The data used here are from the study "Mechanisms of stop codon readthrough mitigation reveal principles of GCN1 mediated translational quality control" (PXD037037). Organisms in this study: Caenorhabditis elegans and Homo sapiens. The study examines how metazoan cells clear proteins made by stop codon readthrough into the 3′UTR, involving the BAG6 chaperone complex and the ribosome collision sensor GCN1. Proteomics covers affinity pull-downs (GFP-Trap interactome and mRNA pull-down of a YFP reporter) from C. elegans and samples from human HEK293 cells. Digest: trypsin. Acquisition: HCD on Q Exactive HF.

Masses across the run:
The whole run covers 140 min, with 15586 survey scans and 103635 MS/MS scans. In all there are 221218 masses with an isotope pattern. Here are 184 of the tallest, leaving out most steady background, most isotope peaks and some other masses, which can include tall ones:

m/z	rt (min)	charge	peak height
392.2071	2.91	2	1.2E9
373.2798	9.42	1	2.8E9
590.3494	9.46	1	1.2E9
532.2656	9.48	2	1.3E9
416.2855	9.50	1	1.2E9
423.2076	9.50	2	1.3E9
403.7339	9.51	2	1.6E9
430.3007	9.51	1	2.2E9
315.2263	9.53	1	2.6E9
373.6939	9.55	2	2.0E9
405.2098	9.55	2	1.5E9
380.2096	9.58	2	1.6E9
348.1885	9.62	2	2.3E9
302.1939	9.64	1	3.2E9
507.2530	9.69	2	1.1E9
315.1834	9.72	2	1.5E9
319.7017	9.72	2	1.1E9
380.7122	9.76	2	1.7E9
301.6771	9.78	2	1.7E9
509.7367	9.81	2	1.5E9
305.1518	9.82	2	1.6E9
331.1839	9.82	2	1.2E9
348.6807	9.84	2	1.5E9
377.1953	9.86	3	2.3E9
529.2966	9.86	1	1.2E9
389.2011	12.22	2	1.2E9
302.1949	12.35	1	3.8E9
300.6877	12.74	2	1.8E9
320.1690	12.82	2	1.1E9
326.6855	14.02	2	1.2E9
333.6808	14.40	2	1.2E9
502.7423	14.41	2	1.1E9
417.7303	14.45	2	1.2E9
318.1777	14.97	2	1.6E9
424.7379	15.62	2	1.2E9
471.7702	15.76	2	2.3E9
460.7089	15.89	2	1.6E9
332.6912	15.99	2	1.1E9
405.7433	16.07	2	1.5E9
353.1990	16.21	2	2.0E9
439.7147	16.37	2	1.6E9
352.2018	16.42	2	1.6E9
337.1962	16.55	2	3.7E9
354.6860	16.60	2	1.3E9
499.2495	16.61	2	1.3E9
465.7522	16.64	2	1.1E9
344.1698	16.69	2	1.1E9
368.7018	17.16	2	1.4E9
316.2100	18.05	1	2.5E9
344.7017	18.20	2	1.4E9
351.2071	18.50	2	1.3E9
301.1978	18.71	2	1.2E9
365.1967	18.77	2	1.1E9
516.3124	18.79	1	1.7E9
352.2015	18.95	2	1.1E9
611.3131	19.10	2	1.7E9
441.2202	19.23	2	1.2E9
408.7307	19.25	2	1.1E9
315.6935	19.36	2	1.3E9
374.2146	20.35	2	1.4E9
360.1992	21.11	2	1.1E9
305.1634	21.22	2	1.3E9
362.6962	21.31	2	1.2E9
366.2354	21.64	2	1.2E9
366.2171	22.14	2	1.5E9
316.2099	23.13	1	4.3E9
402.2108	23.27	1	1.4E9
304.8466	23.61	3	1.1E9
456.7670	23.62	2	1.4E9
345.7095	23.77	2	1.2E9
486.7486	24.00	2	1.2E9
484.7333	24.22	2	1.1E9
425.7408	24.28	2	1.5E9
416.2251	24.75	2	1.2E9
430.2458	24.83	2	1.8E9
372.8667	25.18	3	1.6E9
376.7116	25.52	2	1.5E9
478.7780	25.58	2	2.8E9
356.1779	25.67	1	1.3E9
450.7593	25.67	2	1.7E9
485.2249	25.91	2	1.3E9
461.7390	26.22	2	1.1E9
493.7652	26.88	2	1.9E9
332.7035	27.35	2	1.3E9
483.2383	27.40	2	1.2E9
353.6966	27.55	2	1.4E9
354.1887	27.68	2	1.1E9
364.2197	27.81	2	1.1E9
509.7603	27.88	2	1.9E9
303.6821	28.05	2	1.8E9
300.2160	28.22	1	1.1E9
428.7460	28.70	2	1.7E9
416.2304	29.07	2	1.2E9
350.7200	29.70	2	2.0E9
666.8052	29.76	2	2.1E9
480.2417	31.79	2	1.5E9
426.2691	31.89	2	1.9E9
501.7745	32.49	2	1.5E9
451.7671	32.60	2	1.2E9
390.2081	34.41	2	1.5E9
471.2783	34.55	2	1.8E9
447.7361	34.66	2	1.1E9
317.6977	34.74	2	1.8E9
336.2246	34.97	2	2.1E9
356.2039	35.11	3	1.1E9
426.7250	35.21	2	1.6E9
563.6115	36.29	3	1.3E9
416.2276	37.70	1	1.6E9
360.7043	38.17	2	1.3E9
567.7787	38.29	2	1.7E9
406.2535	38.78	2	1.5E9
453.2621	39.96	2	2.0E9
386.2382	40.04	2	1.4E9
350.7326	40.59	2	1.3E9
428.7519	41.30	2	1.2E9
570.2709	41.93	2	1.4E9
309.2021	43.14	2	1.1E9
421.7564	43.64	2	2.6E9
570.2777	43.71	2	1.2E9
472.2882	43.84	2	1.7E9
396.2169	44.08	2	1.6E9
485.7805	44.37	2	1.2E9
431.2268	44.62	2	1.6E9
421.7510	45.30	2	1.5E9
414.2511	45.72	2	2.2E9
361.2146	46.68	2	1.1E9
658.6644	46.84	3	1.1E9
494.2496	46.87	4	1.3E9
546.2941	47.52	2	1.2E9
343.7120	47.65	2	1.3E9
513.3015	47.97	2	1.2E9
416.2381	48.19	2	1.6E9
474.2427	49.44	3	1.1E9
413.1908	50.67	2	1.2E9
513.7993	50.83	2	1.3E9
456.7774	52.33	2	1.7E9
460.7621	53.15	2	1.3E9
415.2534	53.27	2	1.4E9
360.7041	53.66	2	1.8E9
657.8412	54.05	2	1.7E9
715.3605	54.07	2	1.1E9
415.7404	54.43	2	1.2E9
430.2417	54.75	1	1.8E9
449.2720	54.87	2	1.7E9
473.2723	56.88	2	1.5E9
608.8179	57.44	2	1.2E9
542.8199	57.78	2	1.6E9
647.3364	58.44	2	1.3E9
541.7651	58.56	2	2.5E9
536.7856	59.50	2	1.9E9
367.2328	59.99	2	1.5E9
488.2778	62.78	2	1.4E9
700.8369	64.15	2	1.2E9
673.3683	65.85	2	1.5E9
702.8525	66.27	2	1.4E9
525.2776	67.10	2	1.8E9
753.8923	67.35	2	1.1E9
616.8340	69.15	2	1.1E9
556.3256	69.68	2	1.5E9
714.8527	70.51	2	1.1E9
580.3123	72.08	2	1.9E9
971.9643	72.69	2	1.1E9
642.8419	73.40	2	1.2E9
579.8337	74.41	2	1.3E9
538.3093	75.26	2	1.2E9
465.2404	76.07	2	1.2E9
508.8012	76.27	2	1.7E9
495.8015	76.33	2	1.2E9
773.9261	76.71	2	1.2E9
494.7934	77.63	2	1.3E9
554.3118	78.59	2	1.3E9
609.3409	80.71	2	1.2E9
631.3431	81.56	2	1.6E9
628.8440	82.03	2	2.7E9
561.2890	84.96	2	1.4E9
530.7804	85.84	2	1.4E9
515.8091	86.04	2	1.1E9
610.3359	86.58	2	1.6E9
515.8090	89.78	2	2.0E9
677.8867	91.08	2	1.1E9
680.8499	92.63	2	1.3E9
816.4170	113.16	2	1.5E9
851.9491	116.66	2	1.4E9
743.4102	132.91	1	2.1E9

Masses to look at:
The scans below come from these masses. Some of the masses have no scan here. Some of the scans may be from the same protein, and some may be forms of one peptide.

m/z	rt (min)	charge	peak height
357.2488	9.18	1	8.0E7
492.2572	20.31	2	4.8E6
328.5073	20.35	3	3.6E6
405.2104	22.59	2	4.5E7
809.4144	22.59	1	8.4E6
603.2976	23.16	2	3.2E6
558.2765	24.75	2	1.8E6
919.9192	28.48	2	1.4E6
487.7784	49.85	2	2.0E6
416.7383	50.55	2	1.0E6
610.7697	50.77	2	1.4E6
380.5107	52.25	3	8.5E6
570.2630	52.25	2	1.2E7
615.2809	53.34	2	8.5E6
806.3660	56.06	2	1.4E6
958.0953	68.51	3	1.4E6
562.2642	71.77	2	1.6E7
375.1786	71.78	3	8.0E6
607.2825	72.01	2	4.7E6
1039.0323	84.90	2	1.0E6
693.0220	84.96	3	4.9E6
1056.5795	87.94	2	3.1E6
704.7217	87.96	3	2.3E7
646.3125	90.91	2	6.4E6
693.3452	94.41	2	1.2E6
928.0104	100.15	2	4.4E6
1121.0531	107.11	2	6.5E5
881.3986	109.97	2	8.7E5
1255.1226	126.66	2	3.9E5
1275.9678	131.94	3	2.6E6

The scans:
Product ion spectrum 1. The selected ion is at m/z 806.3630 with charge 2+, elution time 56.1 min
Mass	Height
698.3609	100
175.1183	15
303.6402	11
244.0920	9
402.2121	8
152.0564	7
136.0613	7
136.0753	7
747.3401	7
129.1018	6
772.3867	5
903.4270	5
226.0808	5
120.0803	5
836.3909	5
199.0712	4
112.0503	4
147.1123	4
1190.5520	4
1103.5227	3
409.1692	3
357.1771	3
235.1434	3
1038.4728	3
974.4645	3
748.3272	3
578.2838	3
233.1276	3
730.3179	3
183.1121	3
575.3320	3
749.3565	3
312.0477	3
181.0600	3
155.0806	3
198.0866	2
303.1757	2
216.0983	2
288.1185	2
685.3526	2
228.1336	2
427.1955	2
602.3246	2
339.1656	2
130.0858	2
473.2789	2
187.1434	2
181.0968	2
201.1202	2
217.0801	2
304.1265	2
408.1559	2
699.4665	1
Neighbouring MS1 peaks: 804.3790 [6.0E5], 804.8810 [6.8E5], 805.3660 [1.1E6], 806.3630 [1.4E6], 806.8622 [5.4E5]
Matched peaks: 175.1183: y1, 303.1757: y2, 602.3246: y5, 749.3565: y6, 836.3909: y7, 1038.4728: y9, 244.0920: b2, 357.1771: b3, 903.4270: y8-CH4SO, 974.4645: y9-CH4SO, 226.0808: b2-H2O, 339.1656: b3-H2O, 216.0983: a2
Sequence: QDLSEAMSM[Oxidation]GELQR isolated at M+1
Match probability: 98%
Alternative assignments: nothing close
Protein: ADP-ribosylation factor-like protein 10 (ARL10, Q8N8L6, Homo sapiens)

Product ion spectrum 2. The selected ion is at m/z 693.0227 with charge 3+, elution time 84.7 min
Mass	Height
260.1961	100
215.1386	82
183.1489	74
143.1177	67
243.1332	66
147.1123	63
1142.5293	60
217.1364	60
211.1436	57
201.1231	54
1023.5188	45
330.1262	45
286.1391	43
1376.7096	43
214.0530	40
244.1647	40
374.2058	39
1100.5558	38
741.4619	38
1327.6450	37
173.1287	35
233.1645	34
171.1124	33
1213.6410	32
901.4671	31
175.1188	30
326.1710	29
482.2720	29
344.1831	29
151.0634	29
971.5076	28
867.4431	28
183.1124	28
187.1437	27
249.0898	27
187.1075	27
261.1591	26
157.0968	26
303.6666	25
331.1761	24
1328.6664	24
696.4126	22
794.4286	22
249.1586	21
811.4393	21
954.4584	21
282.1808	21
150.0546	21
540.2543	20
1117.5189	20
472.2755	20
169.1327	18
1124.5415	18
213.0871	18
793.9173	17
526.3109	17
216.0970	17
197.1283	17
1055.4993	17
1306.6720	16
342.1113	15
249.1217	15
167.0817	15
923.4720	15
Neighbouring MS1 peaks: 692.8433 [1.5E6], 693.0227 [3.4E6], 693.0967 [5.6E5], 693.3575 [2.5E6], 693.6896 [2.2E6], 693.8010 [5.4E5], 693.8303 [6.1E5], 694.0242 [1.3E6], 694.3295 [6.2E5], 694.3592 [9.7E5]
Matched peaks: 147.1123: y1, 260.1961: y2, 472.2755: y4, 741.4619: y6, 971.5076: y8, 1100.5558: y9, 1213.6410: y10, 1376.7096: y11, 793.9173: y13^2, 867.4431: y14^2, 243.1332: b2, 344.1831: b3, 326.1710: b3-H2O, 215.1386: a2, 374.2058: int(PLY), 482.2720: int(DIRP)
Sequence: LETM[Oxidation]PLYLEDDIRPDIK
Match probability: 99%
Alternative assignments: nothing close
Protein: Stearoyl-CoA desaturase (SCD, O00767, Homo sapiens)

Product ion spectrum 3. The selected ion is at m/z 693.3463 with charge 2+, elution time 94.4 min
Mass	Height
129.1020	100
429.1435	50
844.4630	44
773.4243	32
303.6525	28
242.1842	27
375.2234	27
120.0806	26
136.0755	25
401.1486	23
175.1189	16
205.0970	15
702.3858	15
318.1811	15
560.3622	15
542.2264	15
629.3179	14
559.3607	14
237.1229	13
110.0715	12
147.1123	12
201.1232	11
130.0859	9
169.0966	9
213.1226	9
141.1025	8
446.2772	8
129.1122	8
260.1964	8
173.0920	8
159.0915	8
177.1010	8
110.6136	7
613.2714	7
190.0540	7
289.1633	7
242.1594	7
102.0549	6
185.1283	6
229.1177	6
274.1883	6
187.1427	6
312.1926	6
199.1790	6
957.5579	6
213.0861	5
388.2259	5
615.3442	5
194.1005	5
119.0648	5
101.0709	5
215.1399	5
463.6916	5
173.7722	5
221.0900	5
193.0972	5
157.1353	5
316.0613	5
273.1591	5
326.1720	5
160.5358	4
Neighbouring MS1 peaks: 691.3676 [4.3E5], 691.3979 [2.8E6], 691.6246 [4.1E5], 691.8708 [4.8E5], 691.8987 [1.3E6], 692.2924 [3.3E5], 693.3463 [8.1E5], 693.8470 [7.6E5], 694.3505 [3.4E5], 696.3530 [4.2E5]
Matched peaks: 175.1189: y1, 289.1633: y2, 388.2259: y3, 702.3858: y6, 773.4243: y7, 844.4630: y8, 957.5579: y9, 316.0613: b3, 429.1435: b4, 542.2264: b5, 613.2714: b6, 401.1486: a4, 101.0709: imm Q, 129.1122: imm R
Sequence: C[Pyro-carbamidomethyl]GDLLAASQVVNR
Match probability: 70%
Alternative assignments: nothing close
Protein: Nuclear pore complex protein Nup93 (NUP93, Q8N1F7, Homo sapiens), if the peptide is right

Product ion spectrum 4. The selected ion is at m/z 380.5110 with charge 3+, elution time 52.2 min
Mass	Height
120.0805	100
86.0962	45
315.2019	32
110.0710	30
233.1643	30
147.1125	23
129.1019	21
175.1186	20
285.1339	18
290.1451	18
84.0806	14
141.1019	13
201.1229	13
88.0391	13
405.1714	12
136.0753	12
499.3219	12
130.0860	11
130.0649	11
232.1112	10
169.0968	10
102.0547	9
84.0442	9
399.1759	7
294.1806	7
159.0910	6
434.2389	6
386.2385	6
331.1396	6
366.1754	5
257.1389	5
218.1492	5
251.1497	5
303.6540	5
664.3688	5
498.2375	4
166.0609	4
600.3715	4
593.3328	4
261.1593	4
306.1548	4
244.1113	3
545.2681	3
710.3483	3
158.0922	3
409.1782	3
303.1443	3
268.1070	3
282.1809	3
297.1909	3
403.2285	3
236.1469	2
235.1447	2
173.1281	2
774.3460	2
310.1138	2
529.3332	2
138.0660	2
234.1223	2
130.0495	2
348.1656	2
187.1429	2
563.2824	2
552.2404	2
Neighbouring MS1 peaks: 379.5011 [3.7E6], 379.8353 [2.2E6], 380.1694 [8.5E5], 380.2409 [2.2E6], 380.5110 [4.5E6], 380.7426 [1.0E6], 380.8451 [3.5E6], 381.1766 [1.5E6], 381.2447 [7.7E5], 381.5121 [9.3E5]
Matched peaks: 147.1125: y1, 294.1806: y2, 498.2375: y4, 774.3460: y6, 366.1754: b3, 129.1019: y1-H2O, 130.0860: y1-NH3, 434.2389: y4-CH4SO, 563.2824: y5-CH4SO, 710.3483: y6-CH4SO, 348.1656: b3-H2O, 88.0391: a1, 201.1229: a2, 251.1497: int(LH), 257.1389: int(HF-CO), 285.1339: int(HF), 84.0442: imm E-H2O, 84.0806: imm K-NH3, 86.0962: imm L/I, 102.0547: imm E, 110.0710: imm H, 120.0805: imm F
Sequence: DLHFEGM[Oxidation]FK
Match probability: 98%
Alternative assignments: nothing close
Protein: ER membrane protein complex subunit 3 (EMC3, Q9P0I2, Homo sapiens)

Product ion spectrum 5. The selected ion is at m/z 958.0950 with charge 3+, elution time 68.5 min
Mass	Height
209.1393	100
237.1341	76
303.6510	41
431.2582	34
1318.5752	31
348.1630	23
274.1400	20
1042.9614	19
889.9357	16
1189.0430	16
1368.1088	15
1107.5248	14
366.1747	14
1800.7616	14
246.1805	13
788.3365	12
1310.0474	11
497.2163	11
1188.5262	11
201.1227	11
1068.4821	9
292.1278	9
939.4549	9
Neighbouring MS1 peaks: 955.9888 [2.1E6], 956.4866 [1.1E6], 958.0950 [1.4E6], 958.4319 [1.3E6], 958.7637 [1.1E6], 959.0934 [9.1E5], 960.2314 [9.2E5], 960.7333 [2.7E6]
Matched peaks: 246.1805: y2, 431.2582: y4, 1068.4821: y9, 1042.9614: y17^2, 1188.5262: y19^2, 1318.5752: y21^2, 1368.1088: y22^2, 237.1341: b2, 366.1747: b3, 497.2163: b4, 788.3365: b6, 1310.0474: y21-NH3^2, 348.1630: b3-H2O, 209.1393: a2, 292.1278: int(YQ)
Sequence: HVEMYQWVETEESREYTEDGQVK
Match probability: 90%
Alternative assignments: nothing close
Protein: Transmembrane protein 43 (TMEM43, Q9BTV4, Homo sapiens)

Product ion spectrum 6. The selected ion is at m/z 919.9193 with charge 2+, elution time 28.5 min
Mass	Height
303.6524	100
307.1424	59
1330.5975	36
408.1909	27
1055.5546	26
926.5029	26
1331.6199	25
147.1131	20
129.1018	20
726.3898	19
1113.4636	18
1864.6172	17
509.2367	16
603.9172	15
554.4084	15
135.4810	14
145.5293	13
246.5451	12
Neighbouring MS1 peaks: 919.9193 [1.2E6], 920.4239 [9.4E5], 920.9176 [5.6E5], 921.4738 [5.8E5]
Matched peaks: 147.1131: y1, 307.1424: y2, 408.1909: y3, 509.2367: y4, 1113.4636: y9, 726.3898: b6, 926.5029: b8, 1055.5546: b9, 1330.5975: b11, 129.1018: y1-H2O
Sequence: VRENQVSIEC[Carbamidomethyl]DTTC[Carbamidomethyl]K
Match probability: 99%
Alternative assignments: nothing close
Protein: NF-X1-type zinc finger protein NFXL1 (NFXL1, Q6ZNB6, Homo sapiens)

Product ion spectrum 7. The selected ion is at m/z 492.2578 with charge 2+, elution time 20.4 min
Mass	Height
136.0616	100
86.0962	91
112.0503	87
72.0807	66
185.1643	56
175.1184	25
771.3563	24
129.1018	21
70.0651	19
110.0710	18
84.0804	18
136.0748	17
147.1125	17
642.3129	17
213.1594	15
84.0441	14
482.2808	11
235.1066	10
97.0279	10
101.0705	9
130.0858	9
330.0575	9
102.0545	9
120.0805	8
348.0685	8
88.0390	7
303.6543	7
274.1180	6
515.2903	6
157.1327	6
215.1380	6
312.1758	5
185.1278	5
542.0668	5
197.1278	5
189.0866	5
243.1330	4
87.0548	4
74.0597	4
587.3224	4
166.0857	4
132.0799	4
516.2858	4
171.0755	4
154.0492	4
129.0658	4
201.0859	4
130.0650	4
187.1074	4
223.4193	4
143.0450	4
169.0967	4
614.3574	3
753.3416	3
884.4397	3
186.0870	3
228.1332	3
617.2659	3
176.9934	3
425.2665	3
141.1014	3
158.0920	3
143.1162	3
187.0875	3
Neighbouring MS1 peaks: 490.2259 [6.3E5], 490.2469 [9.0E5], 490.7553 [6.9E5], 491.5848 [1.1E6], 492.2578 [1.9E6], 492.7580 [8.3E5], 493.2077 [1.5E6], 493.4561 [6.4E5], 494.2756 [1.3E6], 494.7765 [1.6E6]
Matched peaks: 175.1184: y1, 312.1758: y2, 482.2808: y4, 642.3129: y5, 771.3563: y6, 884.4397: y7, 213.1594: b2, 158.0920: y1-NH3, 753.3416: y6-H2O, 185.1643: a2, 72.0807: imm V, 84.0441: imm E-H2O, 86.0962: imm L/I, 102.0545: imm E, 110.0710: imm H
Sequence: VLEC[Carbamidomethyl]GIHR
Match probability: 99%
Alternative assignments: nothing close
Protein: NF-X1-type zinc finger protein NFXL1 (NFXL1, Q6ZNB6, Homo sapiens)

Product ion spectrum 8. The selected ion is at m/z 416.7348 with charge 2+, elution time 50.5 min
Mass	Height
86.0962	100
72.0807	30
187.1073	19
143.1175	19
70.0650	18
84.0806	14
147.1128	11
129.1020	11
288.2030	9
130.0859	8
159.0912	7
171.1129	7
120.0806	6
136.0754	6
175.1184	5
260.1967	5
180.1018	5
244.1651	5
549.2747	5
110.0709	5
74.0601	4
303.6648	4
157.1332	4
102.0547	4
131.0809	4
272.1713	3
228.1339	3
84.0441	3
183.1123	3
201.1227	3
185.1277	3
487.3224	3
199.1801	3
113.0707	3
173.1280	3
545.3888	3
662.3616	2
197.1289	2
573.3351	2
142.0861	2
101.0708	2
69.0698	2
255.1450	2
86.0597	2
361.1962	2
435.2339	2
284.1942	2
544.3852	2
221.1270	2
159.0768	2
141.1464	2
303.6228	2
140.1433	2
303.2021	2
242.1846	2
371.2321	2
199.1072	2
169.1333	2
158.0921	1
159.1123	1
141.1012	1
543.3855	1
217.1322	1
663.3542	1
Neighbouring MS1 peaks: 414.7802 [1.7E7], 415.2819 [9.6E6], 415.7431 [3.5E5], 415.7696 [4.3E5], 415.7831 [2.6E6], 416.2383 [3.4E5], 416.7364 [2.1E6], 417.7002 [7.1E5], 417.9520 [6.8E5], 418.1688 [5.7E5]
Matched peaks: 175.1184: y1, 272.1713: y2, 435.2339: y3, 549.2747: y4, 662.3616: y5, 171.1129: b2, 284.1942: b3, 158.0921: y1-NH3, 255.1450: y2-NH3, 143.1175: a2, 228.1339: int(LN), 70.0650: imm P, 86.0962: imm L/I, 136.0754: imm Y
Sequence: GLLNYPR
Match probability: 95%
Alternative assignments: nothing close
Protein: Malonyl-CoA-acyl carrier protein transacylase, mitochondrial (MCAT, Q8IVS2, Homo sapiens)

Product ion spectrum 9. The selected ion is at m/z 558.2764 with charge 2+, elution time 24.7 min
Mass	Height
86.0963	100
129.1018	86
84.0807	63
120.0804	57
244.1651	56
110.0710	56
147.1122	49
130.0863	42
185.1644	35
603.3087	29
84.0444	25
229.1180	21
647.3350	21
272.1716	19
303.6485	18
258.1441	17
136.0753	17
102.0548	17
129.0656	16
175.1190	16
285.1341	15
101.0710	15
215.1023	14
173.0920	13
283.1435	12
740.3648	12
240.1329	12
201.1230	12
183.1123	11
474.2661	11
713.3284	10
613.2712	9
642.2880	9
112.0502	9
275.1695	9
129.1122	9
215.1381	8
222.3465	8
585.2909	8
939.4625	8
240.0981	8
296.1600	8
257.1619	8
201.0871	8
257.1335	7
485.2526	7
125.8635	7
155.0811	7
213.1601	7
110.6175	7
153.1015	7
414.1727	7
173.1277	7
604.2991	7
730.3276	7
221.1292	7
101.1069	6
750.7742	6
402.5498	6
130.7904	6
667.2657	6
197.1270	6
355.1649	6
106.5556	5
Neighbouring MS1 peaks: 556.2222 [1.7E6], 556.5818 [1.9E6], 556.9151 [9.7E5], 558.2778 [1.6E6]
Matched peaks: 147.1122: y1, 275.1695: y2, 474.2661: y4, 603.3087: y5, 740.3648: y6, 229.1180: b2, 642.2880: b5, 713.3284: b6, 129.1018: y1-H2O, 130.0863: y1-NH3, 257.1619: y2-H2O, 258.1441: y2-NH3, 585.2909: y5-H2O, 201.1230: a2, 84.0444: imm E-H2O, 84.0807: imm K-NH3, 86.0963: imm L/I, 101.0710: imm Q, 101.1069: imm K, 102.0548: imm E, 110.0710: imm H, 120.0804: imm F
Sequence: LDFHEAQQK
Match probability: 99%
Alternative assignments: nothing close
Protein: Zinc finger protein 638 (ZNF638, Q14966, Homo sapiens)

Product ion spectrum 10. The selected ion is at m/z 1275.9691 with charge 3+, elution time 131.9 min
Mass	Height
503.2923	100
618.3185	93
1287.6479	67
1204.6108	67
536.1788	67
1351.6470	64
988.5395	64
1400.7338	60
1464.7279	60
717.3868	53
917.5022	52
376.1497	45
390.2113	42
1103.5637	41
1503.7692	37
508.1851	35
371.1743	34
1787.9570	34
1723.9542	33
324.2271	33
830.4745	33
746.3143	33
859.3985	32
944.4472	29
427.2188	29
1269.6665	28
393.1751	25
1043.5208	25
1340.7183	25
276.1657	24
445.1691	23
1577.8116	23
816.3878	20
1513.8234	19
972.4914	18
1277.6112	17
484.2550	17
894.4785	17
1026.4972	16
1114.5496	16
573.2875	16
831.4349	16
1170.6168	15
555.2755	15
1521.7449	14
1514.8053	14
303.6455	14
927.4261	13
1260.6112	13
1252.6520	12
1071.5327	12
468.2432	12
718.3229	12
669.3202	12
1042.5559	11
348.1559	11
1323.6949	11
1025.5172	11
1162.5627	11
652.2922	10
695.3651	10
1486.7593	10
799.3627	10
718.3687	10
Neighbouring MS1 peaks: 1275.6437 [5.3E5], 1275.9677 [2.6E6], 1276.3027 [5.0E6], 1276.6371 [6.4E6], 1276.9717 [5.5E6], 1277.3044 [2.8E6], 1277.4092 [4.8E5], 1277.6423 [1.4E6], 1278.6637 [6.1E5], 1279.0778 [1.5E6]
Matched peaks: 276.1657: y2, 390.2113: y3, 503.2923: y4, 618.3185: y5, 717.3868: y6, 830.4745: y7, 917.5022: y8, 988.5395: y9, 1103.5637: y10, 1204.6108: y11, 1351.6470: y12, 1464.7279: y13, 1577.8116: y14, 1787.9570: y16, 894.4785: y16^2, 324.2271: b3, 1042.5559: b9, 1170.6168: b10, 1269.6665: b11, 1340.7183: b12, 1503.7692: b13, 1287.6479: y12-CH4SO, 1400.7338: y13-CH4SO, 1513.8234: y14-CH4SO, 1723.9542: y16-CH4SO, 1025.5172: b9-NH3, 1252.6520: b11-NH3, 1323.6949: b12-NH3, 1486.7593: b13-NH3, 371.1743: int(C[Carbamidomethyl]PL), 376.1497: int(YPD), 427.2188: int(PTLD), 484.2550: int(C[Carbamidomethyl]PLL), 536.1788: int(PDYC[Carbamidomethyl]), 555.2755: int(PTLDQ), 669.3202: int(PTLDQN), 746.3143: int(PDYC[Carbamidomethyl]PL)
Sequence: LLPTLDQNFQVAYPDYC[Carbamidomethyl]PLLIM[Oxidation]TDASLVDLNTR
Match probability: 99%
Alternative assignments: nothing close
Protein: Mitochondrial amidoxime reducing component 2 (MTARC2, Q969Z3, Homo sapiens)

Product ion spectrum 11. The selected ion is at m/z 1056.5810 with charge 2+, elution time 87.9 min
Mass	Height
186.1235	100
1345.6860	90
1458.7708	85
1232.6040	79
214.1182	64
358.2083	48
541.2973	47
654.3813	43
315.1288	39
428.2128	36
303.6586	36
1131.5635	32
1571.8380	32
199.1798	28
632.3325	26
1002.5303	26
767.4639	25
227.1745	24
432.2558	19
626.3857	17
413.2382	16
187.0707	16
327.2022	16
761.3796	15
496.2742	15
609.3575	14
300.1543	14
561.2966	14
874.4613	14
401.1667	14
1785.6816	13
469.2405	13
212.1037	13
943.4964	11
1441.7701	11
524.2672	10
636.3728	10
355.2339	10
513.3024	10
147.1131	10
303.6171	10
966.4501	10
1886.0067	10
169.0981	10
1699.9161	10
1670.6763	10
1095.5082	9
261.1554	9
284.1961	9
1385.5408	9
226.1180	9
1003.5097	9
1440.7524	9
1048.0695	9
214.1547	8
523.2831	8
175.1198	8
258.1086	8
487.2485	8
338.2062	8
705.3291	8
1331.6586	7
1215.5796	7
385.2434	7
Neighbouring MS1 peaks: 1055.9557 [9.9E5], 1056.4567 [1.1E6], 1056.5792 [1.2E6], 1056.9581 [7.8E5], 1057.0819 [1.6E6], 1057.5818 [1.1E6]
Matched peaks: 147.1131: y1, 432.2558: y3, 561.2966: y4, 632.3325: y5, 761.3796: y6, 874.4613: y7, 1002.5303: y8, 1131.5635: y9, 1232.6040: y10, 1345.6860: y11, 1458.7708: y12, 1699.9161: y14, 1886.0067: y16, 943.4964: y16^2, 227.1745: b2, 284.1961: b3, 413.2382: b4, 541.2973: b5, 654.3813: b6, 767.4639: b7, 1215.5796: y10-NH3, 1440.7524: y12-H2O, 523.2831: b5-H2O, 524.2672: b5-NH3, 636.3728: b6-H2O, 199.1798: a2, 385.2434: a4, 513.3024: a5, 626.3857: a6, 1048.0695: p-NH3^2, 187.0707: int(GE), 258.1086: int(EQ), 300.1543: int(LGE), 315.1288: int(GEQ), 355.2339: int(QII), 428.2128: int(LGEQ)
Sequence: LLGEQIILTEQLEAEREK
Match probability: 99%
Alternative assignments: nothing close
Protein: Protein PET117 homolog, mitochondrial (PET117, Q6UWS5, Homo sapiens)

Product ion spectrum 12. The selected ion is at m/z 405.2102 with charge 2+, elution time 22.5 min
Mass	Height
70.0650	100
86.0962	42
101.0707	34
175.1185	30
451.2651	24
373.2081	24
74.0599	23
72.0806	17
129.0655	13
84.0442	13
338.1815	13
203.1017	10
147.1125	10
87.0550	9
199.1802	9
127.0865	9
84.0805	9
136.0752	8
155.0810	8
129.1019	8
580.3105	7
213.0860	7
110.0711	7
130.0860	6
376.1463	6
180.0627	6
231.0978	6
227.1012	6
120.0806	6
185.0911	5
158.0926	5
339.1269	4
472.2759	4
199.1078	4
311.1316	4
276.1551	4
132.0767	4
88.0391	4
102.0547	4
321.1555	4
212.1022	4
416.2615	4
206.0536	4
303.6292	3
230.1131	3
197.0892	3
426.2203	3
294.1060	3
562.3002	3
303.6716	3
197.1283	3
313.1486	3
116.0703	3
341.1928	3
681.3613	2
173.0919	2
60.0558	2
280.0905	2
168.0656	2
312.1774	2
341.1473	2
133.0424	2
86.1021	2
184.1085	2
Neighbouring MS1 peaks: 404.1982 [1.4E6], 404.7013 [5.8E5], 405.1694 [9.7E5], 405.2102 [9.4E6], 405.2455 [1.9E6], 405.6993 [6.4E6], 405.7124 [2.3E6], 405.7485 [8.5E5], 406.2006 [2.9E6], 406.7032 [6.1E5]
Matched peaks: 175.1185: y1, 338.1815: y2, 451.2651: y3, 580.3105: y4, 681.3613: y5, 129.0655: b2, 230.1131: b3, 158.0926: y1-NH3, 321.1555: y2-NH3, 562.3002: y4-H2O, 212.1022: b3-H2O, 341.1473: b4-H2O, 101.0707: a2, 74.0599: imm T, 84.0442: imm E-H2O, 86.0962: imm L/I, 102.0547: imm E, 136.0752: imm Y
Sequence: GATELYR
Match probability: 98%
Alternative assignments: nothing close
Protein: Heparan sulfate 2-O-sulfotransferase 1 (HS2ST1, Q7LGA3, Homo sapiens)

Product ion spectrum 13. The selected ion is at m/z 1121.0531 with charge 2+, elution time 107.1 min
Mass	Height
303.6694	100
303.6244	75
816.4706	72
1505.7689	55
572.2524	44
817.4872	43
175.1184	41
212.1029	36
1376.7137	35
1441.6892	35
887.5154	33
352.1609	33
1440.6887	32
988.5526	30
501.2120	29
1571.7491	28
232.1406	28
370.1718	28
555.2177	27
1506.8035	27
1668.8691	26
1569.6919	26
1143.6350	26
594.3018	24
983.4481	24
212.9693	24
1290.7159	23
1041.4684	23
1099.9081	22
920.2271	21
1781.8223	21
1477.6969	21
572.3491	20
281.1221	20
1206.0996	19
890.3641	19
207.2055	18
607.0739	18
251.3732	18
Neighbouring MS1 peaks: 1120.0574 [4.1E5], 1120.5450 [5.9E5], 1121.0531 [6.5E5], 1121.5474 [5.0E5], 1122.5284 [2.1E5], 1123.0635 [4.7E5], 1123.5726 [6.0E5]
Matched peaks: 175.1184: y1, 232.1406: y2, 572.3491: y5, 816.4706: y7, 887.5154: y8, 988.5526: y9, 212.1029: b2, 370.1718: b4, 501.2120: b5, 572.2524: b6, 1505.7689: y14-CH4SO, 281.1221: b3-H2O, 352.1609: b4-H2O, 555.2177: b6-NH3
Sequence: NPSAMAVESFM[Oxidation]ATAPFVQIGR isolated at M+1
Match probability: 90%
Alternative assignments: nothing close
Protein: Transmembrane protein 43 (TMEM43, Q9BTV4, Homo sapiens)

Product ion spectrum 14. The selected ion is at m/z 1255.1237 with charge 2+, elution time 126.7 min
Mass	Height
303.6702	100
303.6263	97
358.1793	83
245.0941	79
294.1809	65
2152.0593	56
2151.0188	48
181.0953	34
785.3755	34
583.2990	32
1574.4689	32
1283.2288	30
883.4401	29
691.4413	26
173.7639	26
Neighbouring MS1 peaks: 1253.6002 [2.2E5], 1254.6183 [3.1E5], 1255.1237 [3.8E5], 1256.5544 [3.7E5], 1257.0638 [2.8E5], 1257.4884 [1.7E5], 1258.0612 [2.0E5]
Matched peaks: 583.2990: y5, 785.3755: y7, 245.0941: b2, 358.1793: b3, 181.0953: b2-CH4SO, 294.1809: b3-CH4SO
Sequence: M[Oxidation]PIPELDLSELEGLGLSDTATYK isolated at M+1
Match probability: 60%
Alternative assignments: nothing close
Protein: Protein AF1q (MLLT11, Q13015, Homo sapiens), if the peptide is right

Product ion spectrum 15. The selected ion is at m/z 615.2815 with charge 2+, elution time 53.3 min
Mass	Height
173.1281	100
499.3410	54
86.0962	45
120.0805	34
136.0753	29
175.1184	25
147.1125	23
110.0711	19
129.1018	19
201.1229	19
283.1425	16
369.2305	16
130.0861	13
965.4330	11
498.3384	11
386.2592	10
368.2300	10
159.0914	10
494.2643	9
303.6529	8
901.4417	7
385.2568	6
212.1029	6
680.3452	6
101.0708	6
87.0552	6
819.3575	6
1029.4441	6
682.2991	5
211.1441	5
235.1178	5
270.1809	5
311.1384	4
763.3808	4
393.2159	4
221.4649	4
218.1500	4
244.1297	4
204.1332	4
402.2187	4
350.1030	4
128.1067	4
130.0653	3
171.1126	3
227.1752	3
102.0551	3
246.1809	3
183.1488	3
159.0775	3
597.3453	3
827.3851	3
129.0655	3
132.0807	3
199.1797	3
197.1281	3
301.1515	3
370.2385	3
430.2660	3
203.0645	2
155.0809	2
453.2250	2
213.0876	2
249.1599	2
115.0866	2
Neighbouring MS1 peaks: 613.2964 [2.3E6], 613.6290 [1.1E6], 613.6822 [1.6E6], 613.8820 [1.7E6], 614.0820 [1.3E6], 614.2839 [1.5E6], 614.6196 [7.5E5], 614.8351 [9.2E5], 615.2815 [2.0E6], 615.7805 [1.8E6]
Matched peaks: 147.1125: y1, 246.1809: y2, 393.2159: y3, 494.2643: y4, 680.3452: y5, 827.3851: y6, 1029.4441: y8, 201.1229: b2, 129.1018: y1-H2O, 130.0861: y1-NH3, 430.2660: y4-CH4SO, 763.3808: y6-CH4SO, 965.4330: y8-CH4SO, 173.1281: a2, 350.1030: int(SDM[Oxidation]), 86.0962: imm L/I, 159.0914: imm W
Sequence: SISDM[Oxidation]WTM[Oxidation]VK
Match probability: 99%
Alternative assignments: nothing close
Protein: Nuclear pore complex protein Nup93 (NUP93, Q8N1F7, Homo sapiens)

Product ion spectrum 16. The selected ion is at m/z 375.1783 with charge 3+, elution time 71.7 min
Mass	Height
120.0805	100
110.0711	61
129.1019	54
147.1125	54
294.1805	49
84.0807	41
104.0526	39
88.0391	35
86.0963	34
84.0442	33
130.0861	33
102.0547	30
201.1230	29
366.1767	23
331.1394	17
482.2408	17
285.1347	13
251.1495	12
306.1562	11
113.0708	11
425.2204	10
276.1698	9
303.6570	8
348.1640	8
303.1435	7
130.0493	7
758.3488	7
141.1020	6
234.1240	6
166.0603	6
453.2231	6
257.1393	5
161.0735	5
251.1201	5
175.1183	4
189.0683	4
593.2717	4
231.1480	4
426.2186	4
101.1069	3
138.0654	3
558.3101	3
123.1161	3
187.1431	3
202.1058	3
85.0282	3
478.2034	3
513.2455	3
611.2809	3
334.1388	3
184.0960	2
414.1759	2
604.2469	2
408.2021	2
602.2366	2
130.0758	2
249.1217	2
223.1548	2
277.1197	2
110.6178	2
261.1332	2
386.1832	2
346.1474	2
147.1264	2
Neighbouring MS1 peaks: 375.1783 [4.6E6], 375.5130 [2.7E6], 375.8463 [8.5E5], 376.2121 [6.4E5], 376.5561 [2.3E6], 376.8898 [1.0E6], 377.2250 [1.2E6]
Against scan 4, this peptide measures about 16.00 Da lighter. The peaks in common include scan 4's b3, y1 and y2. Moved by the same mass: that scan's y4 to 482.2408, y6 to 758.3488.
Matched peaks: 147.1125: y1, 294.1805: y2, 425.2204: y3, 482.2408: y4, 611.2809: y5, 758.3488: y6, 366.1767: b3, 513.2455: b4, 129.1019: y1-H2O, 130.0861: y1-NH3, 276.1698: y2-H2O, 593.2717: y5-H2O, 348.1640: b3-H2O, 88.0391: a1, 201.1230: a2, 161.0735: int(GM-CO), 189.0683: int(GM), 223.1548: int(LH-CO), 249.1217: int(FE-CO), 251.1495: int(LH), 257.1393: int(HF-CO), 277.1197: int(FE), 285.1347: int(HF), 334.1388: int(FEG), 414.1759: int(HFE), 84.0442: imm E-H2O, 84.0807: imm K-NH3, 86.0963: imm L/I, 101.1069: imm K, 102.0547: imm E, 104.0526: imm M, 110.0711: imm H, 120.0805: imm F
Sequence: DLHFEGMFK
Match probability: 99%
Alternative assignments: nothing close
Protein: ER membrane protein complex subunit 3 (EMC3, Q9P0I2, Homo sapiens)

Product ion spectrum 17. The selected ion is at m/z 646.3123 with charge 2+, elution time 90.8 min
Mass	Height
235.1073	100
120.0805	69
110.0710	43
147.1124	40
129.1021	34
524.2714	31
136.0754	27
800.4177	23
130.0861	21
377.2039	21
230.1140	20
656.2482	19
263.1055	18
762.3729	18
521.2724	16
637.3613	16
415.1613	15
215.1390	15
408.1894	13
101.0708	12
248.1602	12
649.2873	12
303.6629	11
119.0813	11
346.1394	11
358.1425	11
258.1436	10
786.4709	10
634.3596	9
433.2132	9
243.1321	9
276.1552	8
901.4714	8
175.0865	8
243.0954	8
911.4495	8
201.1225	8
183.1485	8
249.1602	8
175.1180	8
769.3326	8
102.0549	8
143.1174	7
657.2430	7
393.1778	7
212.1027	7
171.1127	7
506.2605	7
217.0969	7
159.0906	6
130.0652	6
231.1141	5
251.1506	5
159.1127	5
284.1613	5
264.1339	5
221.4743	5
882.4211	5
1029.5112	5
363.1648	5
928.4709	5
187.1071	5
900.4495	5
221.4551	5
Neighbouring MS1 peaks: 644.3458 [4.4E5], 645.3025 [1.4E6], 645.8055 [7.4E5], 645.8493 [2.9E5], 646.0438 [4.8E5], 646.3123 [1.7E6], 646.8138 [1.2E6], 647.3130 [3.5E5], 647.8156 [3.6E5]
Matched peaks: 147.1124: y1, 276.1552: y2, 377.2039: y3, 524.2714: y4, 637.3613: y5, 800.4177: y6, 928.4709: y7, 1029.5112: y8, 263.1055: b2, 129.1021: y1-H2O, 130.0861: y1-NH3, 258.1436: y2-H2O, 506.2605: y4-H2O, 911.4495: y7-NH3, 346.1394: b3-H2O, 235.1073: a2, 212.1027: int(TQ-H2O), 230.1140: int(TQ), 393.1778: int(TQY), 101.0708: imm Q, 102.0549: imm E, 120.0805: imm F, 136.0754: imm Y
Sequence: DFTQYIFTEK
Match probability: 99%
Alternative assignments: nothing close
Protein: H/ACA ribonucleoprotein complex non-core subunit NAF1 (NAF1, Q96HR8, Homo sapiens)

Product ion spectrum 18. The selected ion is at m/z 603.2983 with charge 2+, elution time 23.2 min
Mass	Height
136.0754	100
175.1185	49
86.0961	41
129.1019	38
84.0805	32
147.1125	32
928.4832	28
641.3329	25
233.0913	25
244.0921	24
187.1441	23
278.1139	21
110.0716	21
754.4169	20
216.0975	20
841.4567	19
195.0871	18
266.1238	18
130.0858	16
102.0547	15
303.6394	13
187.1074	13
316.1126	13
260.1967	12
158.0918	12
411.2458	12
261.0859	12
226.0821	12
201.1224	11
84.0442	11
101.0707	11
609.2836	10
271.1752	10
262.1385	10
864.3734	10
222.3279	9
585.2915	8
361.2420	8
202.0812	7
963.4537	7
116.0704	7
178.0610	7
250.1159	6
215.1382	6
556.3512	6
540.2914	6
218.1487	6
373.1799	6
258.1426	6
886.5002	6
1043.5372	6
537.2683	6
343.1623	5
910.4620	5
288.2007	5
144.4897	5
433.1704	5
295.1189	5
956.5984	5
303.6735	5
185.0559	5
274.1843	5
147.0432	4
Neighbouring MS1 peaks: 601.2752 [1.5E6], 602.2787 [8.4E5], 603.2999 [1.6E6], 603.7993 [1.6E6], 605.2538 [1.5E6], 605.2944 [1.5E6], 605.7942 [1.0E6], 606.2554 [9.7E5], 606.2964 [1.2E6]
Matched peaks: 175.1185: y1, 274.1843: y2, 411.2458: y3, 540.2914: y4, 641.3329: y5, 754.4169: y6, 841.4567: y7, 928.4832: y8, 278.1139: b2, 158.0918: y1-NH3, 910.4620: y8-H2O, 261.0859: b2-NH3, 250.1159: a2, 187.1441: int(LT-CO), 201.1224: int(SL), 202.0812: int(NS), 215.1382: int(LT), 84.0442: imm E-H2O, 86.0961: imm L/I, 102.0547: imm E, 110.0716: imm H, 136.0754: imm Y
Sequence: YNSSLTEHVR
Match probability: 99%
Alternative assignments: nothing close
Protein: Zinc finger protein 37 homolog (ZFP37, Q9Y6Q3, Homo sapiens)

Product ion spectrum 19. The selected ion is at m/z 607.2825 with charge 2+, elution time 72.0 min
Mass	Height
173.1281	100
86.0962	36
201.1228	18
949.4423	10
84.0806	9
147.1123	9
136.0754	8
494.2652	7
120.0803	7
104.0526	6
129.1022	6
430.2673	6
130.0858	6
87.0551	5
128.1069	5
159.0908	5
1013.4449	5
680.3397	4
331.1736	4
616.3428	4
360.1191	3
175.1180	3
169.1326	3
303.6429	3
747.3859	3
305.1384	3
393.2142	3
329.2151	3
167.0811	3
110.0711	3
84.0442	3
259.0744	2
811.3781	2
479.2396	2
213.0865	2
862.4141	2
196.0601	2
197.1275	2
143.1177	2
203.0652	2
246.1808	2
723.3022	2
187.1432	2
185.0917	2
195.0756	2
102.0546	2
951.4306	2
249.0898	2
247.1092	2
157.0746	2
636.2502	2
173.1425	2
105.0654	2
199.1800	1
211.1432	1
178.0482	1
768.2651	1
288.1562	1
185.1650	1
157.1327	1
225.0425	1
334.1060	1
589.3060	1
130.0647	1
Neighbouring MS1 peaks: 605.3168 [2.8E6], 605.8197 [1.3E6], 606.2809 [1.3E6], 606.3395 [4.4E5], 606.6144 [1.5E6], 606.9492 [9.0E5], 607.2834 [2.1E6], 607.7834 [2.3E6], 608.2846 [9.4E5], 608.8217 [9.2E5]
Compared with scan 15, the neutral mass is about 16.00 Da lighter. The peaks in common include scan 15's b2, y1, y2, y3, y4 and y5. Moved by the same mass: scan 15's y6 to 811.3781, y8 to 1013.4449.
Matched peaks: 147.1123: y1, 246.1808: y2, 393.2142: y3, 494.2652: y4, 680.3397: y5, 811.3781: y6, 1013.4449: y8, 201.1228: b2, 288.1562: b3, 129.1022: y1-H2O, 130.0858: y1-NH3, 329.2151: y3-CH4SO, 430.2673: y4-CH4SO, 616.3428: y5-CH4SO, 747.3859: y6-CH4SO, 862.4141: y7-CH4SO, 949.4423: y8-CH4SO, 173.1281: a2, 203.0652: int(SD), 247.1092: int(M[Oxidation]V), 249.0898: int(TM[Oxidation]), 334.1060: int(SDM), 84.0806: imm K-NH3, 86.0962: imm L/I, 104.0526: imm M, 159.0908: imm W
Sequence: SISDMWTM[Oxidation]VK
Match probability: 99%
Alternative assignments: nothing close
Protein: Nuclear pore complex protein Nup93 (NUP93, Q8N1F7, Homo sapiens)

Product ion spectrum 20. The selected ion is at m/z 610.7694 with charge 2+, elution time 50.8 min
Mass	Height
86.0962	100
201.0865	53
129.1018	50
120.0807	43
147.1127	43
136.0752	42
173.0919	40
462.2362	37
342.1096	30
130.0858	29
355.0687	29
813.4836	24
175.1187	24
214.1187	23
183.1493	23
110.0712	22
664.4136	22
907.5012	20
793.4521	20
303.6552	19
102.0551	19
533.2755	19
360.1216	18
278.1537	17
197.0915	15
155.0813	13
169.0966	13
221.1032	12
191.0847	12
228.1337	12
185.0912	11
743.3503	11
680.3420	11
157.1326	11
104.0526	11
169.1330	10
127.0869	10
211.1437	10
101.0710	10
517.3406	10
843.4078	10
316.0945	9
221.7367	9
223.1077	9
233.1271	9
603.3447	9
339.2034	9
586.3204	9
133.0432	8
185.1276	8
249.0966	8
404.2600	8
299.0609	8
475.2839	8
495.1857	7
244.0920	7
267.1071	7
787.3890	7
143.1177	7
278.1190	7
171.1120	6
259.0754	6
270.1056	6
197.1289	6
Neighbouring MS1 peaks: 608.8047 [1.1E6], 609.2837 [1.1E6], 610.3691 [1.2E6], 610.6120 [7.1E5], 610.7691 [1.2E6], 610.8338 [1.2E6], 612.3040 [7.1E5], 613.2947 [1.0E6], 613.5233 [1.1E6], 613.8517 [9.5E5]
Matched peaks: 147.1127: y1, 278.1537: y2, 462.2362: y4, 533.2755: y5, 680.3420: y6, 843.4078: y7, 129.1018: y1-H2O, 130.0858: y1-NH3, 360.1216: b3-H2O, 102.0551: a1, 104.0526: imm M, 120.0807: imm F, 136.0752: imm Y
Sequence: ETM[Oxidation]YFAPSMK
Match probability: 99%
Alternative assignments: nothing close
Protein: H/ACA ribonucleoprotein complex non-core subunit NAF1 (NAF1, Q96HR8, Homo sapiens)

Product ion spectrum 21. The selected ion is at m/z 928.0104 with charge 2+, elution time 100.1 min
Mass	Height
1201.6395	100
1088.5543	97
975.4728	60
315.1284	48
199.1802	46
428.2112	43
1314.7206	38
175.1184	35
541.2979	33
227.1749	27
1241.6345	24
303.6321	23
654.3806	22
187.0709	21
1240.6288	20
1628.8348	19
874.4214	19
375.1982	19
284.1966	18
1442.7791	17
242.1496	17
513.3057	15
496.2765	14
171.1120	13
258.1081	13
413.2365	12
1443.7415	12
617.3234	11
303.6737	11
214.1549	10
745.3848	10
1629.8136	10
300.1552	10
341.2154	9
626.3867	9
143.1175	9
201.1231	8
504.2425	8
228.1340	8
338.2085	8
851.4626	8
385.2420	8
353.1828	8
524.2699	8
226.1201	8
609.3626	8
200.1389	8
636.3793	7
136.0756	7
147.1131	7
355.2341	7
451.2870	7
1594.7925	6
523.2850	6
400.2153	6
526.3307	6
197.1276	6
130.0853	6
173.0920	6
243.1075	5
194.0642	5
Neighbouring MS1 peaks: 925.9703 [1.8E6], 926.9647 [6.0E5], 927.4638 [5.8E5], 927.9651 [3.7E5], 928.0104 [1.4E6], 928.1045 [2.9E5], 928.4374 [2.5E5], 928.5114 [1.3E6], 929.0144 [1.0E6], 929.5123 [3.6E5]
Compared with scan 11, this peptide measures about 257.14 Da lighter. Recurring here: scan 11's b2, b3, b4, b5 and b6. Shifted by that mass: scan 11's y3 to 175.1184 (y1 here), y5 to 375.1982 (y3 here), y6 to 504.2425 (y4 here), y7 to 617.3234 (y5 here), y8 to 745.3848 (y6 here).
Matched peaks: 175.1184: y1, 375.1982: y3, 504.2425: y4, 617.3234: y5, 745.3848: y6, 874.4214: y7, 975.4728: y8, 1088.5543: y9, 1201.6395: y10, 1314.7206: y11, 1442.7791: y12, 1628.8348: y14, 227.1749: b2, 284.1966: b3, 413.2365: b4, 541.2979: b5, 654.3806: b6, 523.2850: b5-H2O, 524.2699: b5-NH3, 199.1802: a2, 385.2420: a4, 513.3057: a5, 626.3867: a6, 143.1175: int(LG-CO), 171.1120: int(LG), 187.0709: int(GE), 214.1549: int(QI-CO), 242.1496: int(QI), 258.1081: int(EQ), 300.1552: int(LGE), 315.1284: int(GEQ), 355.2341: int(QII), 428.2112: int(LGEQ)
Sequence: LLGEQIILTEQLEAER
Match probability: 99%
Alternative assignments: nothing close
Protein: Protein PET117 homolog, mitochondrial (PET117, Q6UWS5, Homo sapiens)

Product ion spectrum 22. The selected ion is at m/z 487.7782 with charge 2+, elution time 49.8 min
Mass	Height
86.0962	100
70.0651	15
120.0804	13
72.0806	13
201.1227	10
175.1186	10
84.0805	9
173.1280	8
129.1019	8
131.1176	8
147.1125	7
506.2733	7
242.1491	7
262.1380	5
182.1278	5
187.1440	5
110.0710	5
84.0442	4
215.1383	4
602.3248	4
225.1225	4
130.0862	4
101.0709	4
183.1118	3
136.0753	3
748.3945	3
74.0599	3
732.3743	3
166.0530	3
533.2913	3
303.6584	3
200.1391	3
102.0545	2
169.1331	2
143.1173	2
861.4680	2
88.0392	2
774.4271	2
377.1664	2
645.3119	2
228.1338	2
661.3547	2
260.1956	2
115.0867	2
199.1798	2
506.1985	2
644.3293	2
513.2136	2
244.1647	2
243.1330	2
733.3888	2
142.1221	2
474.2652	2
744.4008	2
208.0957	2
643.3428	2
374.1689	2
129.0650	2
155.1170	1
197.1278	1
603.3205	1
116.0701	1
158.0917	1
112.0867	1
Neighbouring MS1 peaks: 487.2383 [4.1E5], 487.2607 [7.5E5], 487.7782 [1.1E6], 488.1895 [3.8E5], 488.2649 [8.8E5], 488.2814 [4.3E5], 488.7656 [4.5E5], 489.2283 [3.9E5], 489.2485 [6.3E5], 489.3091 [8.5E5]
Matched peaks: 147.1125: y1, 260.1956: y2, 533.2913: y5, 661.3547: y6, 774.4271: y7, 861.4680: y8, 201.1227: b2, 129.1019: y1-H2O, 130.0862: y1-NH3, 643.3428: y6-H2O, 644.3293: y6-NH3, 183.1118: b2-H2O, 173.1280: a2, 187.1440: int(TL-CO), 197.1278: int(TL-H2O), 215.1383: int(TL), 242.1491: int(LQ), 74.0599: imm T, 84.0442: imm Q-NH3, 84.0805: imm K-NH3, 86.0962: imm L/I, 88.0392: imm D, 101.0709: imm Q
Sequence: LSLQDGTLK
Match probability: 99%
Alternative assignments: nothing close
Protein: Nesprin-2 (SYNE2, Q8WXH0, Homo sapiens)

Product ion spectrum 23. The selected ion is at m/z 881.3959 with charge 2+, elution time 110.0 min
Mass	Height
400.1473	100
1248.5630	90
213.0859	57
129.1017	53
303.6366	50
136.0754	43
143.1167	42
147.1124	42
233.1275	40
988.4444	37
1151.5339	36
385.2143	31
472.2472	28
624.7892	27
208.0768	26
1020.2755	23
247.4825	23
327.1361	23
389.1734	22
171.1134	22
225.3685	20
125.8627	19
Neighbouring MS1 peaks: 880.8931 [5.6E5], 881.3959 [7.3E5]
Matched peaks: none
Sequence: unassigned

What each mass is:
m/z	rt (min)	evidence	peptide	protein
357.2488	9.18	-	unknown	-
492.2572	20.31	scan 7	VLEC[Carbamidomethyl]GIHR	NFXL1
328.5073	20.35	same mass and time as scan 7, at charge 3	VLEC[Carbamidomethyl]GIHR	NFXL1
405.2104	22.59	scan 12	GATELYR	HS2ST1
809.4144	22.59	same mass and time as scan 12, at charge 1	GATELYR	HS2ST1
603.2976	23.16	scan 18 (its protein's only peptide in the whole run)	YNSSLTEHVR	ZFP37 (rests on one peptide)
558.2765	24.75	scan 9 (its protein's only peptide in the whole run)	LDFHEAQQK	ZNF638 (rests on one peptide)
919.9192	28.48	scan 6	VRENQVSIEC[Carbamidomethyl]DTTC[Carbamidomethyl]K	NFXL1
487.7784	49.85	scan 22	LSLQDGTLK	SYNE2
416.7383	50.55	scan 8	GLLNYPR	MCAT
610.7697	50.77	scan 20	ETM[Oxidation]YFAPSMK	NAF1
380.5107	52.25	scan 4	DLHFEGM[Oxidation]FK	EMC3
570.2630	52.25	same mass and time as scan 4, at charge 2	DLHFEGM[Oxidation]FK	EMC3
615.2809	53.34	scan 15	SISDM[Oxidation]WTM[Oxidation]VK	NUP93
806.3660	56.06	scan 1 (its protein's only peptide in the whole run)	QDLSEAMSM[Oxidation]GELQR isolated at M+1	ARL10 (rests on one peptide)
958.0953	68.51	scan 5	HVEMYQWVETEESREYTEDGQVK	TMEM43
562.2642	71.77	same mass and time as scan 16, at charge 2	DLHFEGMFK	EMC3
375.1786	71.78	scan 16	DLHFEGMFK	EMC3
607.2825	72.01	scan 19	SISDMWTM[Oxidation]VK	NUP93
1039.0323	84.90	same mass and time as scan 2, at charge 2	LETM[Oxidation]PLYLEDDIRPDIK	SCD
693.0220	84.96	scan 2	LETM[Oxidation]PLYLEDDIRPDIK	SCD
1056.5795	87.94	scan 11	LLGEQIILTEQLEAEREK	PET117
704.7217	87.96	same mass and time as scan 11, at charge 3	LLGEQIILTEQLEAEREK	PET117
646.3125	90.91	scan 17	DFTQYIFTEK	NAF1
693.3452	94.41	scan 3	C[Pyro-carbamidomethyl]GDLLAASQVVNR (uncertain)	NUP93, if the peptide is right
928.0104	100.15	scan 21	LLGEQIILTEQLEAER	PET117
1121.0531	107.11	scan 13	NPSAMAVESFM[Oxidation]ATAPFVQIGR isolated at M+1	TMEM43
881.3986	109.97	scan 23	unknown	-
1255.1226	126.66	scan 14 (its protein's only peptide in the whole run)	M[Oxidation]PIPELDLSELEGLGLSDTATYK isolated at M+1 (uncertain)	MLLT11, if the peptide is right (rests on one peptide)
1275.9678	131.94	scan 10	LLPTLDQNFQVAYPDYC[Carbamidomethyl]PLLIM[Oxidation]TDASLVDLNTR	MTARC2

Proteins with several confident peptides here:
- Scans 5 and 13: 2 peptides of Transmembrane protein 43 (TMEM43, Q9BTV4, Homo sapiens). These scans cover residues 118-140 and 169-189 of its 400 residues.
- Scans 6 and 7: 2 peptides of NF-X1-type zinc finger protein NFXL1 (NFXL1, Q6ZNB6, Homo sapiens). These scans cover residues 421-428 and 814-828 of its 911 residues.
- Scans 11 and 21: 2 peptides of Protein PET117 homolog, mitochondrial (PET117, Q6UWS5, Homo sapiens). These scans cover residues 54-71 of its 81 residues.
- Scans 17 and 20: 2 peptides of H/ACA ribonucleoprotein complex non-core subunit NAF1 (NAF1, Q96HR8, Homo sapiens). These scans cover residues 271-290 of its 494 residues.